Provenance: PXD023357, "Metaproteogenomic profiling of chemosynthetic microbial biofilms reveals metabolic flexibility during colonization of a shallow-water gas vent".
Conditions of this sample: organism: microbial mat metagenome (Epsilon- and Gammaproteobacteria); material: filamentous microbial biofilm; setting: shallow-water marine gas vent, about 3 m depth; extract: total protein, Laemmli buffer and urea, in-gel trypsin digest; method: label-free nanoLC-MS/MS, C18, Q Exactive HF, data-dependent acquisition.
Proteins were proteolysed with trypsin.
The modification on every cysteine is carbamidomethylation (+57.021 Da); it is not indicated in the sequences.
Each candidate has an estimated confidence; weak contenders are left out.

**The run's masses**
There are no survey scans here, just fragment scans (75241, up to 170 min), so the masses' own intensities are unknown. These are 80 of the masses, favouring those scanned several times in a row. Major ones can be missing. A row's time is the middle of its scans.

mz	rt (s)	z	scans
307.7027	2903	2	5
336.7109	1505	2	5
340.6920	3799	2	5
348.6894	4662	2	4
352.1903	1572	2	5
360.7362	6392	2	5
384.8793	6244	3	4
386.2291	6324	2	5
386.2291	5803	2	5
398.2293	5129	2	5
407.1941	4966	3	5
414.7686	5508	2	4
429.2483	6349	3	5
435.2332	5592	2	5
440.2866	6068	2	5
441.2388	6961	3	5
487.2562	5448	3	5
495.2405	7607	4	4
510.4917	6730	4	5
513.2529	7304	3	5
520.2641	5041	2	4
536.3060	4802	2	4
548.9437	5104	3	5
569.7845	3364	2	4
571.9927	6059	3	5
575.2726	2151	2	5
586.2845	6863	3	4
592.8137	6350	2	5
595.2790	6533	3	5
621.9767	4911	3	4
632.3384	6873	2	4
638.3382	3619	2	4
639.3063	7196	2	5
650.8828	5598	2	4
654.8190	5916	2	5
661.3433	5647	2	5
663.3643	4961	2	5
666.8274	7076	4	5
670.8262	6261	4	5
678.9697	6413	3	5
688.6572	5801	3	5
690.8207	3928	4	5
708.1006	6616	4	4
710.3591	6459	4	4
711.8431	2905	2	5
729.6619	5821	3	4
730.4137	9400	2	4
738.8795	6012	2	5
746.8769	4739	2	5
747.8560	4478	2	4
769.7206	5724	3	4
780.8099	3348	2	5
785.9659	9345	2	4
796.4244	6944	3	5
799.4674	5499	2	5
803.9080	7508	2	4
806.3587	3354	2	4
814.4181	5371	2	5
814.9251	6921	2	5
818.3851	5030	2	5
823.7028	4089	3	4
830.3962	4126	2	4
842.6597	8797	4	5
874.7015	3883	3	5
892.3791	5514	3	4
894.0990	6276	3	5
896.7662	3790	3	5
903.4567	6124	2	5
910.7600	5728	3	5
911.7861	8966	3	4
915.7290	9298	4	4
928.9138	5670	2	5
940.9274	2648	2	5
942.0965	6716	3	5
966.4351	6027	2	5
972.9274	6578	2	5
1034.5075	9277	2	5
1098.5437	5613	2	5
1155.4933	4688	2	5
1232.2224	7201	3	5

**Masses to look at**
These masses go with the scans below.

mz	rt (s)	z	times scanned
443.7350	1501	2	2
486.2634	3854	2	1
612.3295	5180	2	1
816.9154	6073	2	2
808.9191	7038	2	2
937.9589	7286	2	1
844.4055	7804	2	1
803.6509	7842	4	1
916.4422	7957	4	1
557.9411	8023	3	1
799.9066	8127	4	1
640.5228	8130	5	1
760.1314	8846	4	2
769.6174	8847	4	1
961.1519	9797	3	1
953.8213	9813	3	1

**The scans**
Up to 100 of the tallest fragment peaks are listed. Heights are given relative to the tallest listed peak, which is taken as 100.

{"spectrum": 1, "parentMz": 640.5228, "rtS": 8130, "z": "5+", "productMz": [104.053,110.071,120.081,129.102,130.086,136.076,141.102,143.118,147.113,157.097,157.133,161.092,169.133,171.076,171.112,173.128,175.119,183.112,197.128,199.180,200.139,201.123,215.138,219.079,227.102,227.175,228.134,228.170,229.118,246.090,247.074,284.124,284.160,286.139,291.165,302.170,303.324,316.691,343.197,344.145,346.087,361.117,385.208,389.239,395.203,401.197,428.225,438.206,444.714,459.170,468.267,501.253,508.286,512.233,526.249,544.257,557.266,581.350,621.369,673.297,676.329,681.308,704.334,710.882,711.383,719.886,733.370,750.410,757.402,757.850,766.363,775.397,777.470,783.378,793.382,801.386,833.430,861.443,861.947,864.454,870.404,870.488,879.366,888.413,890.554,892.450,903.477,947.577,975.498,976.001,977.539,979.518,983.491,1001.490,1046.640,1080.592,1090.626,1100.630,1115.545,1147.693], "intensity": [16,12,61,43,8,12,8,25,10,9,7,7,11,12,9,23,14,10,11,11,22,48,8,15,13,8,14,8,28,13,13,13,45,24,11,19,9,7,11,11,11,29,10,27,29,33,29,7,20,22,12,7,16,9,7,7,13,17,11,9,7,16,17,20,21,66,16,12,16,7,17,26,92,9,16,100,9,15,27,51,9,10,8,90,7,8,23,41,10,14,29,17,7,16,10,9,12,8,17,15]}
Top hit: VKDLGFDLLVHSNPEGIDMNISPFEHGSK picked at isotope +3 - confident
Explained peaks: y1 (147.113) | y3 (291.165) | y4 (428.225) | y5 (557.266) | y6 (704.334) | y7 (801.386) | y7^2 (401.197) | y8 (888.413) | y8^2 (444.714) | y9^2 (501.253) | y10 (1115.545) | y12^2 (681.308) | y14^2 (766.363) | b2 (228.170) | b3 (343.197) | b7 (775.397) | b10 (1100.630) | b13^2 (719.886) | b16^2 (861.443) | b18^2 (975.498) | y1-18 (129.102) | y1-17 (130.086) | y7-18 (783.378) | y8-18 (870.404) | y9-18 (983.491) | y14-17^2 (757.850) | b13-18^2 (710.882) | internal PEG (284.124) | internal DLG (286.139) | internal DMN (361.117) | internal VHSN (438.206) | internal PEGID (512.233) | Imm-M (104.053) | Imm-H (110.071) | Imm-F (120.081) | b13-18^2 13C (711.383) | b16^2 13C (861.947) | b18^2 13C (976.001)

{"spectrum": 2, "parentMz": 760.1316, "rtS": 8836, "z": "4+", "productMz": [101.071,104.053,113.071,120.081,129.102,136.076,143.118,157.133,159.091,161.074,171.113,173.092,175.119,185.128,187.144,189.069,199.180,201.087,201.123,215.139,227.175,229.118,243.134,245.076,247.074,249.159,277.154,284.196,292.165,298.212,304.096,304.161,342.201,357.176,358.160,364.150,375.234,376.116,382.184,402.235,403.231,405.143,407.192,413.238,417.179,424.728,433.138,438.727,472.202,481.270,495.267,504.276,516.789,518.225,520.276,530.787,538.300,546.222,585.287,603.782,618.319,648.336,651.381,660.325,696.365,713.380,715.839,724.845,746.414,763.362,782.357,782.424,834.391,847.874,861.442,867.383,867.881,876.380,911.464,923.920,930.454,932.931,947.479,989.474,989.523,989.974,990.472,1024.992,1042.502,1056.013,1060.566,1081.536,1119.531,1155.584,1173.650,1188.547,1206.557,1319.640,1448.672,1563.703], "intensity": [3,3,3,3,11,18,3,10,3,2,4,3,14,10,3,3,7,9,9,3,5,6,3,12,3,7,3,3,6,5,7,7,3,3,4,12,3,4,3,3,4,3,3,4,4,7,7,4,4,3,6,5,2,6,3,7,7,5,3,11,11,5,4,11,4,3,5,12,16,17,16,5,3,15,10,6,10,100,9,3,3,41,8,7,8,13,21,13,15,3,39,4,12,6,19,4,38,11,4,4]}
Top hit: YKDLQDIIAILGMDELSEEDKNTVER - confident
Explained peaks: y1 (175.119) | y2 (304.161) | y3 (403.231) | y4 (504.276) | y5 (618.319) | y6 (746.414) | y7 (861.442) | y9 (1119.531) | y10 (1206.557) | y10^2 (603.782) | y11 (1319.640) | y11^2 (660.325) | y12 (1448.672) | y12^2 (724.845) | y13 (1563.703) | y13^2 (782.357) | y14^2 (847.874) | y16^2 (932.931) | y17^2 (989.474) | y18^2 (1024.992) | y19^2 (1081.536) | b2 (292.165) | b3 (407.192) | b4 (520.276) | b5 (648.336) | b6 (763.362) | b6^2 (382.184) | b7^2 (438.727) | b8 (989.523) | b8^2 (495.267) | b9 (1060.566) | b9^2 (530.787) | b10 (1173.650) | y10-18 (1188.547) | y12-18^2 (715.839) | y15-18^2 (867.383) | y15-17^2 (867.881) | y16-18^2 (923.920) | internal LG-28 (143.118) | internal IA-28 (157.133) | internal GM-28 (161.074) | internal LG (171.113) | internal IA (185.128) | internal GM (189.069) | internal II-28 (199.180) | internal LS (201.123) | internal EL-28 (215.139) | internal II (227.175) | internal DL (229.118) | internal EL (243.134) | internal DE (245.076) | internal MD (247.074) | internal ILG (284.196) | internal IIA (298.212) | internal GMD (304.096) | internal DII (342.201) | internal DLQ (357.176) | internal DEL (358.160) | internal MDE (376.116) | internal DIIA (413.238) | internal LGMD (417.179) | internal GMDE (433.138) | internal DLQD (472.202) | Imm-Q (101.071) | Imm-M (104.053) | Imm-Y (136.076) | y17^2 13C (989.974) | y17^2 13C2 (990.472)

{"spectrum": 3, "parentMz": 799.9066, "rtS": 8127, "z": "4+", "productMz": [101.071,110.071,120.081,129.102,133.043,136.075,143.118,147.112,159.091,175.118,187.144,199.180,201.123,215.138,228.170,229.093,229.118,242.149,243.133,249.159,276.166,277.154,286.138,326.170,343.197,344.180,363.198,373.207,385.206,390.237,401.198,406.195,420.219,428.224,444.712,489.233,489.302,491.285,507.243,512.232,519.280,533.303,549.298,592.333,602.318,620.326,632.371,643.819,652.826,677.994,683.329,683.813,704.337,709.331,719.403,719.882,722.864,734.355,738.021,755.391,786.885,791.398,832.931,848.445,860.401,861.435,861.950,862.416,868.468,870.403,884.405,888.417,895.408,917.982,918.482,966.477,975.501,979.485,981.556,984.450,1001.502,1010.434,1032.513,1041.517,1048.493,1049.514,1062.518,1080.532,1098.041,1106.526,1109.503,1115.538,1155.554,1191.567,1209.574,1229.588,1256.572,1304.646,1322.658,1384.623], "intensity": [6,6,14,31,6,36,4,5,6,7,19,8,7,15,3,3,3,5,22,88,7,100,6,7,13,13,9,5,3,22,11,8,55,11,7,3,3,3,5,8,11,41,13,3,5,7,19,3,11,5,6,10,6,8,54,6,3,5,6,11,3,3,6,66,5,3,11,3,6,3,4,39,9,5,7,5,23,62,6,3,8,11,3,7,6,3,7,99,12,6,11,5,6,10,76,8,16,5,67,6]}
Top hit: VKDLGFDLLVHSNPEGIDMNISPFEHGSK picked at isotope +1 - fairly confident
Explained peaks: y1 (147.112) | y4 (428.224) | y6 (704.337) | y7^2 (401.198) | y8 (888.417) | y8^2 (444.712) | y9 (1001.502) | y10 (1115.538) | b2 (228.170) | b3 (343.197) | b13^2 (719.882) | b15^2 (832.931) | b16^2 (861.435) | b17^2 (917.982) | b18^2 (975.501) | b20^2 (1098.041) | y1-18 (129.102) | y8-18 (870.403) | b3-17 (326.170) | b19-17^2 (1032.513) | Imm-H (110.071) | Imm-F (120.081) | b17^2 13C (918.482)

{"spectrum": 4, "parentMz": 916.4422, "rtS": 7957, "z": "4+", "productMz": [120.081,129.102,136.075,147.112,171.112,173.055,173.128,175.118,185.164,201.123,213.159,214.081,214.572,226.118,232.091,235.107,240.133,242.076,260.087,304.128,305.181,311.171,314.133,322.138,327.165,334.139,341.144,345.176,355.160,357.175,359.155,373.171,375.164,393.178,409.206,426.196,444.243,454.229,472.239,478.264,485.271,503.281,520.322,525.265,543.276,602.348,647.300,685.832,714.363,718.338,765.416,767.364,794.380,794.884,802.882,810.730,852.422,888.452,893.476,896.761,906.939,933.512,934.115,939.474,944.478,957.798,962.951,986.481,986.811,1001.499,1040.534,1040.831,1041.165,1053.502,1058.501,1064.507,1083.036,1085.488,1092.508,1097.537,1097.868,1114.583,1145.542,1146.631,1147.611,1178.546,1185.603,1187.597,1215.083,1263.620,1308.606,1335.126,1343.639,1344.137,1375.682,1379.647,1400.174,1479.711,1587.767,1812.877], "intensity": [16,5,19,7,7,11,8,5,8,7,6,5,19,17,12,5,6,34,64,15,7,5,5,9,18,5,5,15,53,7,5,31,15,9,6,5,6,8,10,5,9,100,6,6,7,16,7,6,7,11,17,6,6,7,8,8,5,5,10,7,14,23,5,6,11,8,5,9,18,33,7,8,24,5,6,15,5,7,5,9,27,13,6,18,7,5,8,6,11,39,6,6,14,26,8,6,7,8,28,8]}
Top hit: DGSIVAYSAICPHQLTHPQPDTSFFQYVPTGTK - confident
Explained peaks: y1 (147.112) | y3 (305.181) | y5 (503.281) | y6 (602.348) | y7 (765.416) | y8 (893.476) | y9 (1040.534) | y10 (1187.597) | y12 (1375.682) | y14 (1587.767) | y14^2 (794.380) | y16 (1812.877) | y16^2 (906.939) | y21^2 (1215.083) | y22^2 (1263.620) | y23^2 (1343.639) | y24^2 (1400.174) | y26^3 (986.481) | y27^3 (1040.831) | y28^3 (1064.507) | y29^3 (1097.537) | b2 (173.055) | b3 (260.087) | b4 (373.171) | b5 (472.239) | b6 (543.276) | y1-18 (129.102) | y5-18 (485.271) | y23-17^2 (1335.126) | b3-18 (242.076) | b4-18 (355.160) | b5-18 (454.229) | b6-18 (525.265) | a3 (232.091) | a4 (345.176) | a5 (444.243) | internal VA (171.112) | internal SI-28 (173.128) | internal IV-28 (185.164) | internal SI (201.123) | internal IV (213.159) | internal PQ (226.118) | internal AY (235.107) | internal AYS-18 (304.128) | internal PDT (314.133) | internal AYS (322.138) | internal QPD (341.144) | internal PTGT (357.175) | internal AYSA (393.178) | internal PHQLTH (714.363) | Imm-F (120.081) | Imm-Y (136.075) | y14^2 13C (794.884) | y26^3 13C (986.811) | y27^3 13C (1041.165) | y29^3 13C (1097.868) | y23^2 13C (1344.137)

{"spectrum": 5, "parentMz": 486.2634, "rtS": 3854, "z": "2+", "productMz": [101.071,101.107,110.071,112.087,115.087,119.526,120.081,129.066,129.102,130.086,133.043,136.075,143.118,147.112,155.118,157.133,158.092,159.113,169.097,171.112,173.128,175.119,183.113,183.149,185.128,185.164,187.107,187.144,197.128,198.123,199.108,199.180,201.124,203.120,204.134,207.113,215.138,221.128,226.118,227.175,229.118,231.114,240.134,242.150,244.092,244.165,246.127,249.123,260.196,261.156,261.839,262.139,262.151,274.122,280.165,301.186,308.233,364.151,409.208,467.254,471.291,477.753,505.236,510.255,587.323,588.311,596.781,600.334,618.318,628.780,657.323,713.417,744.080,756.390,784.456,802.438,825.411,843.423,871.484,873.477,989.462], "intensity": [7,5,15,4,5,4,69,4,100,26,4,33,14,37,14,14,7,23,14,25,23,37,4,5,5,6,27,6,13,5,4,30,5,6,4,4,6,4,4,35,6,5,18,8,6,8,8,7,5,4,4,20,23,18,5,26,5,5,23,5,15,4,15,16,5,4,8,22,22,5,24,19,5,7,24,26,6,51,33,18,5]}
Top hit: KSVFTFDK - confident
Explained peaks: y1 (147.112) | y2 (262.139) | y3 (409.208) | y4 (510.255) | y5 (657.323) | y6 (756.390) | y7 (843.423) | b7 (825.411) | y1-18 (129.102) | y1-17 (130.086) | b2-18 (198.123) | b2-17 (199.108) | a1 (101.107) | precursor-17^2 (477.753) | internal TFD (364.151) | Imm-F (120.081)

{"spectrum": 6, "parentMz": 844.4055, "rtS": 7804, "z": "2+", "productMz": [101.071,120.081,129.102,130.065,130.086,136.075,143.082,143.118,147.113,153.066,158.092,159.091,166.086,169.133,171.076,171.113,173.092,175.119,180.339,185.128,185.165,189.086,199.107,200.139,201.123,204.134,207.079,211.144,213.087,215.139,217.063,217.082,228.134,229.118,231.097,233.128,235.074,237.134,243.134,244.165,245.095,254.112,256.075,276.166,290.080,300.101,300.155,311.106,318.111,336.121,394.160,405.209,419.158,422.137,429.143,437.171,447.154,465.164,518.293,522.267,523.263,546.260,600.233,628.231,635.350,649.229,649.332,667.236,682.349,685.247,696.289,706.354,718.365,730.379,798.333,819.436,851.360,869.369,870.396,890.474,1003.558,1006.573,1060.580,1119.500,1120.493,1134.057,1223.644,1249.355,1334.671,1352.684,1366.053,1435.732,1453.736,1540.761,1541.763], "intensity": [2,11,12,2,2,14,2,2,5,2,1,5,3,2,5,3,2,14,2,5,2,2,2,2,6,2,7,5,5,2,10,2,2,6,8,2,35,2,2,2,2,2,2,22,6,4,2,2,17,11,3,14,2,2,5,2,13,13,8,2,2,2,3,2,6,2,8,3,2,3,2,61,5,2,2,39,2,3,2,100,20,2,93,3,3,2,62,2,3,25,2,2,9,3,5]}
Top hit: M(+15.99)STEYGIALGMIETR - confident
Explained peaks: y1 (175.119) | y2 (276.166) | y3 (405.209) | y4 (518.293) | y5 (649.332) | y6 (706.354) | y7 (819.436) | y8 (890.474) | y9 (1003.558) | y10 (1060.580) | y11 (1223.644) | y12 (1352.684) | y13 (1453.736) | y14 (1540.761) | b2 (235.074) | b3 (336.121) | b4 (465.164) | b5 (628.231) | b6 (685.247) | b7 (798.333) | b8 (869.369) | y1-17 (158.092) | y12-18 (1334.671) | y13-18 (1435.732) | y13-18^2 (718.365) | b2-64 (171.076) | b2-18 (217.063) | b3-18 (318.111) | b4-18 (447.154) | b6-18 (667.236) | b8-18 (851.360) | a2 (207.079) | a4 (437.171) | a5 (600.233) | internal GI-28 (143.118) | internal GI (171.113) | internal IA (185.128) | internal ST (189.086) | internal TE-18 (213.087) | internal IE-28 (215.139) | internal TE (231.097) | internal IE (243.134) | internal TEY (394.160) | Imm-Y (136.075) | y14 13C (1541.763)

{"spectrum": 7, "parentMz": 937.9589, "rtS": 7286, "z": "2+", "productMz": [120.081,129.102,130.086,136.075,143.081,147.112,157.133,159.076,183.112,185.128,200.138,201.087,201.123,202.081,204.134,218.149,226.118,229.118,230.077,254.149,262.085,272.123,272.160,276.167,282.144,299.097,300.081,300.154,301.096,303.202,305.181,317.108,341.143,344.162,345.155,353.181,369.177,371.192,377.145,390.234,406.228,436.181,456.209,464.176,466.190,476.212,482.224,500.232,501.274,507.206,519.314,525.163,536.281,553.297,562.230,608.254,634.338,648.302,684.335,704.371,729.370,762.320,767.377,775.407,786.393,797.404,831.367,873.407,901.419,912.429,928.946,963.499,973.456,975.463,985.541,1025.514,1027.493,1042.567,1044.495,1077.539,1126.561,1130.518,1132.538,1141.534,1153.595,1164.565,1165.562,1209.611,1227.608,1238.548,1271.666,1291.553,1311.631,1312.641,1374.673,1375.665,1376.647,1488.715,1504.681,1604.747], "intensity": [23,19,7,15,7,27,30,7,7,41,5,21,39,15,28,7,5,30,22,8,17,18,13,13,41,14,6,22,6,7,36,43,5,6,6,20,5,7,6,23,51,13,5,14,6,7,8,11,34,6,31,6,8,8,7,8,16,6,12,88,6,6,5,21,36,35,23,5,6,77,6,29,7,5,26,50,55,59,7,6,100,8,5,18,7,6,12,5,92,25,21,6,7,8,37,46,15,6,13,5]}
Top hit: EVAAEFSNPIMMYSVGK picked at isotope +2 - fairly confident
Explained peaks: y1 (147.112) | y2 (204.134) | y3 (303.202) | y4 (390.234) | y5 (553.297) | y6 (684.335) | y9 (1025.514) | b2 (229.118) | b3 (300.154) | b4 (371.192) | b5 (500.232) | y1-18 (129.102) | y1-17 (130.086) | b3-18 (282.144) | b4-18 (353.181) | b5-18 (482.224) | a2 (201.123) | a3 (272.160) | internal AAE (272.123) | Imm-F (120.081) | Imm-Y (136.075)

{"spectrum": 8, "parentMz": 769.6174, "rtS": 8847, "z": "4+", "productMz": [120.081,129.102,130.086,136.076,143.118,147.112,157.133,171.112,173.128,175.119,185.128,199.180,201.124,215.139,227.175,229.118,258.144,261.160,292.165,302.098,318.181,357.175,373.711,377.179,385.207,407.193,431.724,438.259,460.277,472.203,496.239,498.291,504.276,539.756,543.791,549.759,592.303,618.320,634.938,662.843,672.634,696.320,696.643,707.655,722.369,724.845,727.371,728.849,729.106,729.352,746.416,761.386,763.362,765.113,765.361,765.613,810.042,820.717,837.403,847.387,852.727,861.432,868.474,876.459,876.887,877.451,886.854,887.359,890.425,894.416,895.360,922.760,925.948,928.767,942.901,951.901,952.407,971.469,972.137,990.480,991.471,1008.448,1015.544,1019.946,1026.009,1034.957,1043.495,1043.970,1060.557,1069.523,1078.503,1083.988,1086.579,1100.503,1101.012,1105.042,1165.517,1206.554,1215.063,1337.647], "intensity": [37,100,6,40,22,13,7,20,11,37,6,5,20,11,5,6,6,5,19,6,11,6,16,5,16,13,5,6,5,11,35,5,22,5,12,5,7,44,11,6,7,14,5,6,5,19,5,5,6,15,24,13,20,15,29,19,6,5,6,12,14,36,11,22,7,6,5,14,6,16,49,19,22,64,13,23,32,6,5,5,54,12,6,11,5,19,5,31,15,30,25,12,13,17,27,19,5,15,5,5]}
Relative to scan 2, the neutral mass is about 37.94 Da heavier. The peaks in common include that scan's b9, y1, y4, y5, y6, y7, y10 and y12^2. Shifted by that mass, divided by the ion's charge: that scan's y16^2 to 951.901, y17^2 to 1008.448, y18^2 to 1043.970, y19^2 to 1100.503.
Top hit: YKDLQDIIAILGMDELSEEDKNTVER with a calcium ion in place of two protons (+37.947 Da) (unlocalised) - fairly confident
Explained peaks: y1 (175.119) | y4 (504.276) | y5 (618.320) | y6 (746.416) | y6^2 (373.711) | y7 (861.432) | y8 (990.480) | y10 (1206.554) | y12^2 (724.845) | y15^2 (895.360) | y16^2 (951.901) | y16^3 (634.938) | y17^2 (1008.448) | y17^3 (672.634) | y18^2 (1043.970) | y18^3 (696.320) | y19^2 (1100.503) | y21^3 (810.042) | y22^3 (852.727) | y23^3 (890.425) | y24^3 (928.767) | y25^3 (971.469) | y25^4 (728.849) | b2 (292.165) | b3 (407.193) | b6 (763.362) | b7 (876.459) | b9 (1060.557) | b18^2 (1043.495) | b20^2 (1165.517) | y15-17^2 (886.854) | y16-18^2 (942.901) | b18-17^2 (1034.957) | precursor-18^4 (765.113) | precursor-17^4 (765.361) | internal LG-28 (143.118) | internal IA-28 (157.133) | internal LG (171.112) | internal LS-28 (173.128) | internal IA (185.128) | internal II-28 (199.180) | internal LS (201.124) | internal II (227.175) | internal DL (229.118) | internal DLQ (357.175) | internal DLQD (472.203) | Imm-Y (136.076) | y25^4 13C (729.106) | y25^4 13C2 (729.352) | precursor-17^4 13C (765.613) | y16^2 13C (952.407) | y19^2 13C (1101.012)

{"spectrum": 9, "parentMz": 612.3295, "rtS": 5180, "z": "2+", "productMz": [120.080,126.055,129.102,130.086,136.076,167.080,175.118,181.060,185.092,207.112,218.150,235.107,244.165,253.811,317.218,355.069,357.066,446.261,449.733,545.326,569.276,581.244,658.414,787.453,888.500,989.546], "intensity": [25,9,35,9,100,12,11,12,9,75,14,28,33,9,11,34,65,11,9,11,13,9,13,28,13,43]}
Top hit: AYTTELVEVAK - confident
Explained peaks: y2 (218.150) | y3 (317.218) | y4 (446.261) | y5 (545.326) | y6 (658.414) | y7 (787.453) | y8 (888.500) | y9 (989.546) | b2 (235.107) | y1-18 (129.102) | y1-17 (130.086) | a2 (207.112) | Imm-Y (136.076)

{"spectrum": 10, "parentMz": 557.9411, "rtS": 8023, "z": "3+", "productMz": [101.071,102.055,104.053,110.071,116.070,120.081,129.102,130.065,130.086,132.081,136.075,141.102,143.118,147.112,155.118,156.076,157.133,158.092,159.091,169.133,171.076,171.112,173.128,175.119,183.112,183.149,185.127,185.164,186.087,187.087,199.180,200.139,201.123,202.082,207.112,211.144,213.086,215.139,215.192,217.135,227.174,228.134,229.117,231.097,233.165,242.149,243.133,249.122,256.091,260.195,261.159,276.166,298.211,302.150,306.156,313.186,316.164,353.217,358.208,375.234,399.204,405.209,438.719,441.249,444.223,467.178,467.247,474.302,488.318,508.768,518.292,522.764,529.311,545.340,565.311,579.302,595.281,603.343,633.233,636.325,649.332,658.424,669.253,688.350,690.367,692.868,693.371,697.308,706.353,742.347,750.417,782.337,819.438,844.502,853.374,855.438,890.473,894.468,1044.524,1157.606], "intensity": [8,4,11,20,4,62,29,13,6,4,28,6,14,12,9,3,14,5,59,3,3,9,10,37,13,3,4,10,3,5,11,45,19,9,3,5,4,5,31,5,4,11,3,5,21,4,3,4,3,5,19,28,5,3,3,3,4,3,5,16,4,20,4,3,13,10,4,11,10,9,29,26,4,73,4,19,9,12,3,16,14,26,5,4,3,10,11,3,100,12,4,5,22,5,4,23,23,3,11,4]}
Against scan 6, the neutral mass is about 15.99 Da lighter. The peaks in common include scan 6's y1, y2, y3, y4, y5, y6, y7 and y8. Shifted by that mass: scan 6's b6 to 669.253, b7 to 782.337, b8 to 853.374.
Top hit: MSTEYGIALGMIETR - confident
Explained peaks: y1 (175.119) | y2 (276.166) | y3 (405.209) | y4 (518.292) | y5 (649.332) | y6 (706.353) | y7 (819.438) | y8 (890.473) | b6 (669.253) | b7 (782.337) | b8 (853.374) | y1-17 (158.092) | y5-18^2 (316.164) | internal GIA (242.149) | internal IAL (298.211) | internal LGM (302.150) | Imm-E (102.055) | Imm-M (104.053) | Imm-Y (136.075)

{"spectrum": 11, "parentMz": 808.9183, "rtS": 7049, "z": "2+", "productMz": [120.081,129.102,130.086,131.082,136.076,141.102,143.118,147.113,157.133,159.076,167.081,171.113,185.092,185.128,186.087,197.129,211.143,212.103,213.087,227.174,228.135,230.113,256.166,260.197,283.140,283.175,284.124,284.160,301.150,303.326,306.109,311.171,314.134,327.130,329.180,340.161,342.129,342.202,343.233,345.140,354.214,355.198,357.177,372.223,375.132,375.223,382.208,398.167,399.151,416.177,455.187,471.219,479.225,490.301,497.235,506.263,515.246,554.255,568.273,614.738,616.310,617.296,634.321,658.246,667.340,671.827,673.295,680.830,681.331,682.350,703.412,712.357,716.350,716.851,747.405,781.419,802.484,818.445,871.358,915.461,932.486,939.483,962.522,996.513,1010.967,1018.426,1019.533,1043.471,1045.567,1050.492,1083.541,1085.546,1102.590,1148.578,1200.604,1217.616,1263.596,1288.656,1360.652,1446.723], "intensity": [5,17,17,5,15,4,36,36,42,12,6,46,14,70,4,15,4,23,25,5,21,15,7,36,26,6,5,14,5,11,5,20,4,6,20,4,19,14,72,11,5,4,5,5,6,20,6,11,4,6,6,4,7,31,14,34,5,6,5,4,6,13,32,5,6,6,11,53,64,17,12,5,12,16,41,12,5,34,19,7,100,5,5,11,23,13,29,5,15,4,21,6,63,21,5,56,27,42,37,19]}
Top hit: VAGTADGINALQMDIK - confident
Explained peaks: y1 (147.113) | y2 (260.197) | y3 (375.223) | y4 (506.263) | y5 (634.321) | y6 (747.405) | y7 (818.445) | y8 (932.486) | y9 (1045.567) | y10 (1102.590) | y11 (1217.616) | y12 (1288.656) | y14 (1446.723) | b2 (171.113) | b3 (228.135) | b4 (329.180) | b6 (515.246) | y1-18 (129.102) | y1-17 (130.086) | y5-18 (616.310) | y5-17 (617.296) | y8-17 (915.461) | b4-18 (311.171) | b5-18 (382.208) | b6-18 (497.235) | b7-18 (554.255) | b8-18 (667.340) | a2 (143.118) | internal GT-28 (131.082) | internal AL-28 (157.133) | internal GT (159.076) | internal AL (185.128) | internal NA (186.087) | internal AGT-18 (212.103) | internal AGT (230.113) | internal AGTA (301.150) | internal GTAD (345.140) | internal ADGI (357.177) | internal QMD (375.132)

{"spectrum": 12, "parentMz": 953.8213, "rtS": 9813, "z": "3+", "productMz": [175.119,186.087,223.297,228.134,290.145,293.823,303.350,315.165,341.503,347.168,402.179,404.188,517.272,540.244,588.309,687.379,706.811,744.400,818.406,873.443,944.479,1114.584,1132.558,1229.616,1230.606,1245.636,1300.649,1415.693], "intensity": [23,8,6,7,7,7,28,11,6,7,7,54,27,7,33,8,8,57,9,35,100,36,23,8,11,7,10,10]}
Top hit: SGGLFNELSNIISINADGIAEGVAIGGDR - confident
Explained peaks: y1 (175.119) | y2 (290.145) | y3 (347.168) | y4 (404.188) | y5 (517.272) | y6 (588.309) | y7 (687.379) | y8 (744.400) | y9 (873.443) | y10 (944.479) | y12 (1114.584) | y13 (1229.616) | y14 (1300.649) | b4 (315.165) | b8 (818.406) | b11 (1132.558) | b12 (1245.636) | internal NA (186.087) | internal NI (228.134)

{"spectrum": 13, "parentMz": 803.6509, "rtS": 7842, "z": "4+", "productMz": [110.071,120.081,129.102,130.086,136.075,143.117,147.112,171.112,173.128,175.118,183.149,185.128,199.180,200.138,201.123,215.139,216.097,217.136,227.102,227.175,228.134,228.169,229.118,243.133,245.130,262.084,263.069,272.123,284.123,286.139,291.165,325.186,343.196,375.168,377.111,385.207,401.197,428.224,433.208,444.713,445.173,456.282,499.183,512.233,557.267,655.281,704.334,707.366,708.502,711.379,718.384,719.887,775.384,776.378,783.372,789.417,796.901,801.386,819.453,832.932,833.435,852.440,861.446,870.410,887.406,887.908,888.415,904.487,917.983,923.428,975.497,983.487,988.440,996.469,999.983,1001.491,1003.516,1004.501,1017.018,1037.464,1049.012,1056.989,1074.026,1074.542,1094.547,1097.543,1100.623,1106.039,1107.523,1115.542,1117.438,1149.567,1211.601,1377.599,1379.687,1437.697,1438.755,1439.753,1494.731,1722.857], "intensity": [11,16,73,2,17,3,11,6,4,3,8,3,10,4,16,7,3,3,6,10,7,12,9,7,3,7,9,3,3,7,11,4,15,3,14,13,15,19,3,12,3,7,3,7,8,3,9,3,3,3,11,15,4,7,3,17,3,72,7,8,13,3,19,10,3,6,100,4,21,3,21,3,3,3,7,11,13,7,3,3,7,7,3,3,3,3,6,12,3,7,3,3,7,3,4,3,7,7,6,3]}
Top hit: VKDLGFDLLVHSNPEGIDM(+15.99)NISPFEHGSK - confident
Explained peaks: y1 (147.112) | y3 (291.165) | y4 (428.224) | y5 (557.267) | y6 (704.334) | y7 (801.386) | y7^2 (401.197) | y8 (888.415) | y8^2 (444.713) | y9 (1001.491) | y10 (1115.542) | y12 (1377.599) | y16^2 (887.406) | b2 (228.169) | b3 (343.196) | b4 (456.282) | b10 (1100.623) | b13 (1438.755) | b13^2 (719.887) | b15^2 (832.932) | b16^2 (861.446) | b17^2 (917.983) | b18^2 (975.497) | b19^2 (1049.012) | b20^2 (1106.039) | y1-18 (129.102) | y1-17 (130.086) | y7-18 (783.372) | y8-18 (870.410) | y9-18 (983.487) | y10-18 (1097.543) | b3-18 (325.186) | b13-17^2 (711.379) | b16-18^2 (852.440) | internal LG-28 (143.117) | internal LG (171.112) | internal IS-28 (173.128) | internal LL-28 (199.180) | internal NI-28 (200.138) | internal IS (201.123) | internal PE (227.102) | internal LL (227.175) | internal NI (228.134) | internal DL (229.118) | internal PF (245.130) | internal M(+15.99)N (262.084) | internal DM(+15.99) (263.069) | internal PEG (284.123) | internal DLG (286.139) | internal M(+15.99)NI (375.168) | internal DM(+15.99)N (377.111) | internal DLGF (433.208) | internal PEGID (512.233) | internal PFEHGS (655.281) | Imm-H (110.071) | Imm-F (120.081) | b15^2 13C (833.435) | y16^2 13C (887.908) | b13 13C (1439.753)

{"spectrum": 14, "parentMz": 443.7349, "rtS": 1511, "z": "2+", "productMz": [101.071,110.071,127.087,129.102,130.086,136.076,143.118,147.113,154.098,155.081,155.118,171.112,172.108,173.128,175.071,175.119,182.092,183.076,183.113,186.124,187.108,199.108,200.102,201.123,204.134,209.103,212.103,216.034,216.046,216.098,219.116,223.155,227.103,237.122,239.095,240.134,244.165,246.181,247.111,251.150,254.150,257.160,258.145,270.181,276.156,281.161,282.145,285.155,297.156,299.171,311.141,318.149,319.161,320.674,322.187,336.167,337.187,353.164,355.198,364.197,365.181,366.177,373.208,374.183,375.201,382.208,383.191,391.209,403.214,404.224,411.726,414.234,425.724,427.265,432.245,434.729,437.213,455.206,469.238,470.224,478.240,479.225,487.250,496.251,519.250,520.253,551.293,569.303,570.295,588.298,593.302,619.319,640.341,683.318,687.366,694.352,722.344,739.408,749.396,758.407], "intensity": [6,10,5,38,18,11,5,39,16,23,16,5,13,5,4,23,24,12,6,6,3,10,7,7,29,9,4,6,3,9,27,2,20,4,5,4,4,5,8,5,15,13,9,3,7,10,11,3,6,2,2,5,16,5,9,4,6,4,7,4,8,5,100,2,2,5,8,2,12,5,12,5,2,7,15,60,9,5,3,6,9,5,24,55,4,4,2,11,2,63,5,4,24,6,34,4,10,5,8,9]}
Top hit: QAVTNPEK - confident
Explained peaks: y1 (147.113) | y2 (276.156) | y3 (373.208) | y4 (487.250) | y5 (588.298) | y6 (687.366) | y7 (758.407) | b2 (200.102) | b3 (299.171) | y1-18 (129.102) | y1-17 (130.086) | y2-18 (258.145) | y3-18 (355.198) | y4-18 (469.238) | y4-17 (470.224) | b2-18 (182.092) | b2-17 (183.076) | b3-18 (281.161) | b3-17 (282.145) | b4-18 (382.208) | b4-17 (383.191) | b5-18 (496.251) | b6-18 (593.302) | b7-18 (722.344) | a1 (101.071) | a2 (172.108) | precursor-18^2 (434.729) | internal AV-28 (143.118) | internal AV (171.112) | internal VT-28 (173.128) | internal VT-18 (183.113) | internal PE-28 (199.108) | internal VT (201.123) | internal NP (212.103) | internal TN (216.098) | internal PE (227.103)

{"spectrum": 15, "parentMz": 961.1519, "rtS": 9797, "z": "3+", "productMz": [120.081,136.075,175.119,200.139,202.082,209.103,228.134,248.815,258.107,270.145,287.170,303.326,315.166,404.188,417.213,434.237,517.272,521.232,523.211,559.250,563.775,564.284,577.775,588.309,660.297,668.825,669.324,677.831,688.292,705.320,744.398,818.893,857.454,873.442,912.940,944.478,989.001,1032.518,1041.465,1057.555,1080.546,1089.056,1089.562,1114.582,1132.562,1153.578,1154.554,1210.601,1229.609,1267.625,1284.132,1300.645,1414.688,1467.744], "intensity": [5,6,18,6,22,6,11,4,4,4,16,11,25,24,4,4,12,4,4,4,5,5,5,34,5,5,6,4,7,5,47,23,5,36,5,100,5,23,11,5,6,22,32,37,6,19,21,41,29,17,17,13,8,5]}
Top hit: unknown

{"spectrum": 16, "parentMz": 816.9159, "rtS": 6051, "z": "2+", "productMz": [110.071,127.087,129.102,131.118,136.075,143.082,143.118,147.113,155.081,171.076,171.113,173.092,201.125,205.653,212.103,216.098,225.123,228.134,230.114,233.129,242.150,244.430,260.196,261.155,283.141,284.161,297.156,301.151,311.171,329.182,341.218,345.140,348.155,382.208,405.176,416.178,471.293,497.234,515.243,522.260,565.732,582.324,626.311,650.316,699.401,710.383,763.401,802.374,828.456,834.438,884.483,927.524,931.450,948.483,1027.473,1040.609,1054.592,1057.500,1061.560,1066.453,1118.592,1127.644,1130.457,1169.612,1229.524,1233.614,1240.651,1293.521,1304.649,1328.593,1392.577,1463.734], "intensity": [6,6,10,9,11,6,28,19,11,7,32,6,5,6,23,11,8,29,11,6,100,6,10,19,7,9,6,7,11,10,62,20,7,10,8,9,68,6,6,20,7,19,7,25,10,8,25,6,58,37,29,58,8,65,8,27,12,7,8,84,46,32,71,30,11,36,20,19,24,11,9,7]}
Compared with scan 11, the neutral mass is about 16.00 Da heavier. Shared peaks include that scan's b2, b3, b4, b6, y1 and y2. Moved by the same mass: scan 11's y4 to 522.260, y5 to 650.316, y6 to 763.401, y7 to 834.438, y8 to 948.483.
Top hit: VAGTADGINALQM(+15.99)DIK - confident
Explained peaks: y1 (147.113) | y2 (260.196) | y4 (522.260) | y5 (650.316) | y6 (763.401) | y7 (834.438) | y8 (948.483) | y9 (1061.560) | y10 (1118.592) | y11 (1233.614) | y12 (1304.649) | b2 (171.113) | b3 (228.134) | b4 (329.182) | b6 (515.243) | y1-18 (129.102) | y6-64 (699.401) | y8-64 (884.483) | y8-17 (931.450) | y10-64 (1054.592) | y11-64 (1169.612) | y12-64 (1240.651) | b4-18 (311.171) | b5-18 (382.208) | b6-18 (497.234) | a2 (143.118) | internal AGT-18 (212.103) | internal AGT (230.114) | internal AGTA (301.151) | internal GTAD (345.140)
Another precursor seems to contribute: STGPYSLVTQQPLGGK (2+, m/z 816.93): y3 (261.155) | y5 (471.293) | y8 (828.456) | y9 (927.524) | y10 (1040.609) | y11 (1127.644)

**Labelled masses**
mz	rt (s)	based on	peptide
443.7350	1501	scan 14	QAVTNPEK
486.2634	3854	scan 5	KSVFTFDK
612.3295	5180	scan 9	AYTTELVEVAK
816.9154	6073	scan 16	VAGTADGINALQM(+15.99)DIK
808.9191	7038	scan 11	VAGTADGINALQMDIK
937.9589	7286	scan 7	EVAAEFSNPIMMYSVGK picked at isotope +2
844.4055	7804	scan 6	M(+15.99)STEYGIALGMIETR
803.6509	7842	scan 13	VKDLGFDLLVHSNPEGIDM(+15.99)NISPFEHGSK
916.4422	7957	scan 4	DGSIVAYSAICPHQLTHPQPDTSFFQYVPTGTK
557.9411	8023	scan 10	MSTEYGIALGMIETR
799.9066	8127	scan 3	VKDLGFDLLVHSNPEGIDMNISPFEHGSK picked at isotope +1
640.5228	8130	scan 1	VKDLGFDLLVHSNPEGIDMNISPFEHGSK picked at isotope +3
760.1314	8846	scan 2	YKDLQDIIAILGMDELSEEDKNTVER
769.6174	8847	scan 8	YKDLQDIIAILGMDELSEEDKNTVER and a calcium ion in place of two protons (+37.947 Da), position not fixed by the fragments
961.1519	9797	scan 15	unknown
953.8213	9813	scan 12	SGGLFNELSNIISINADGIAEGVAIGGDR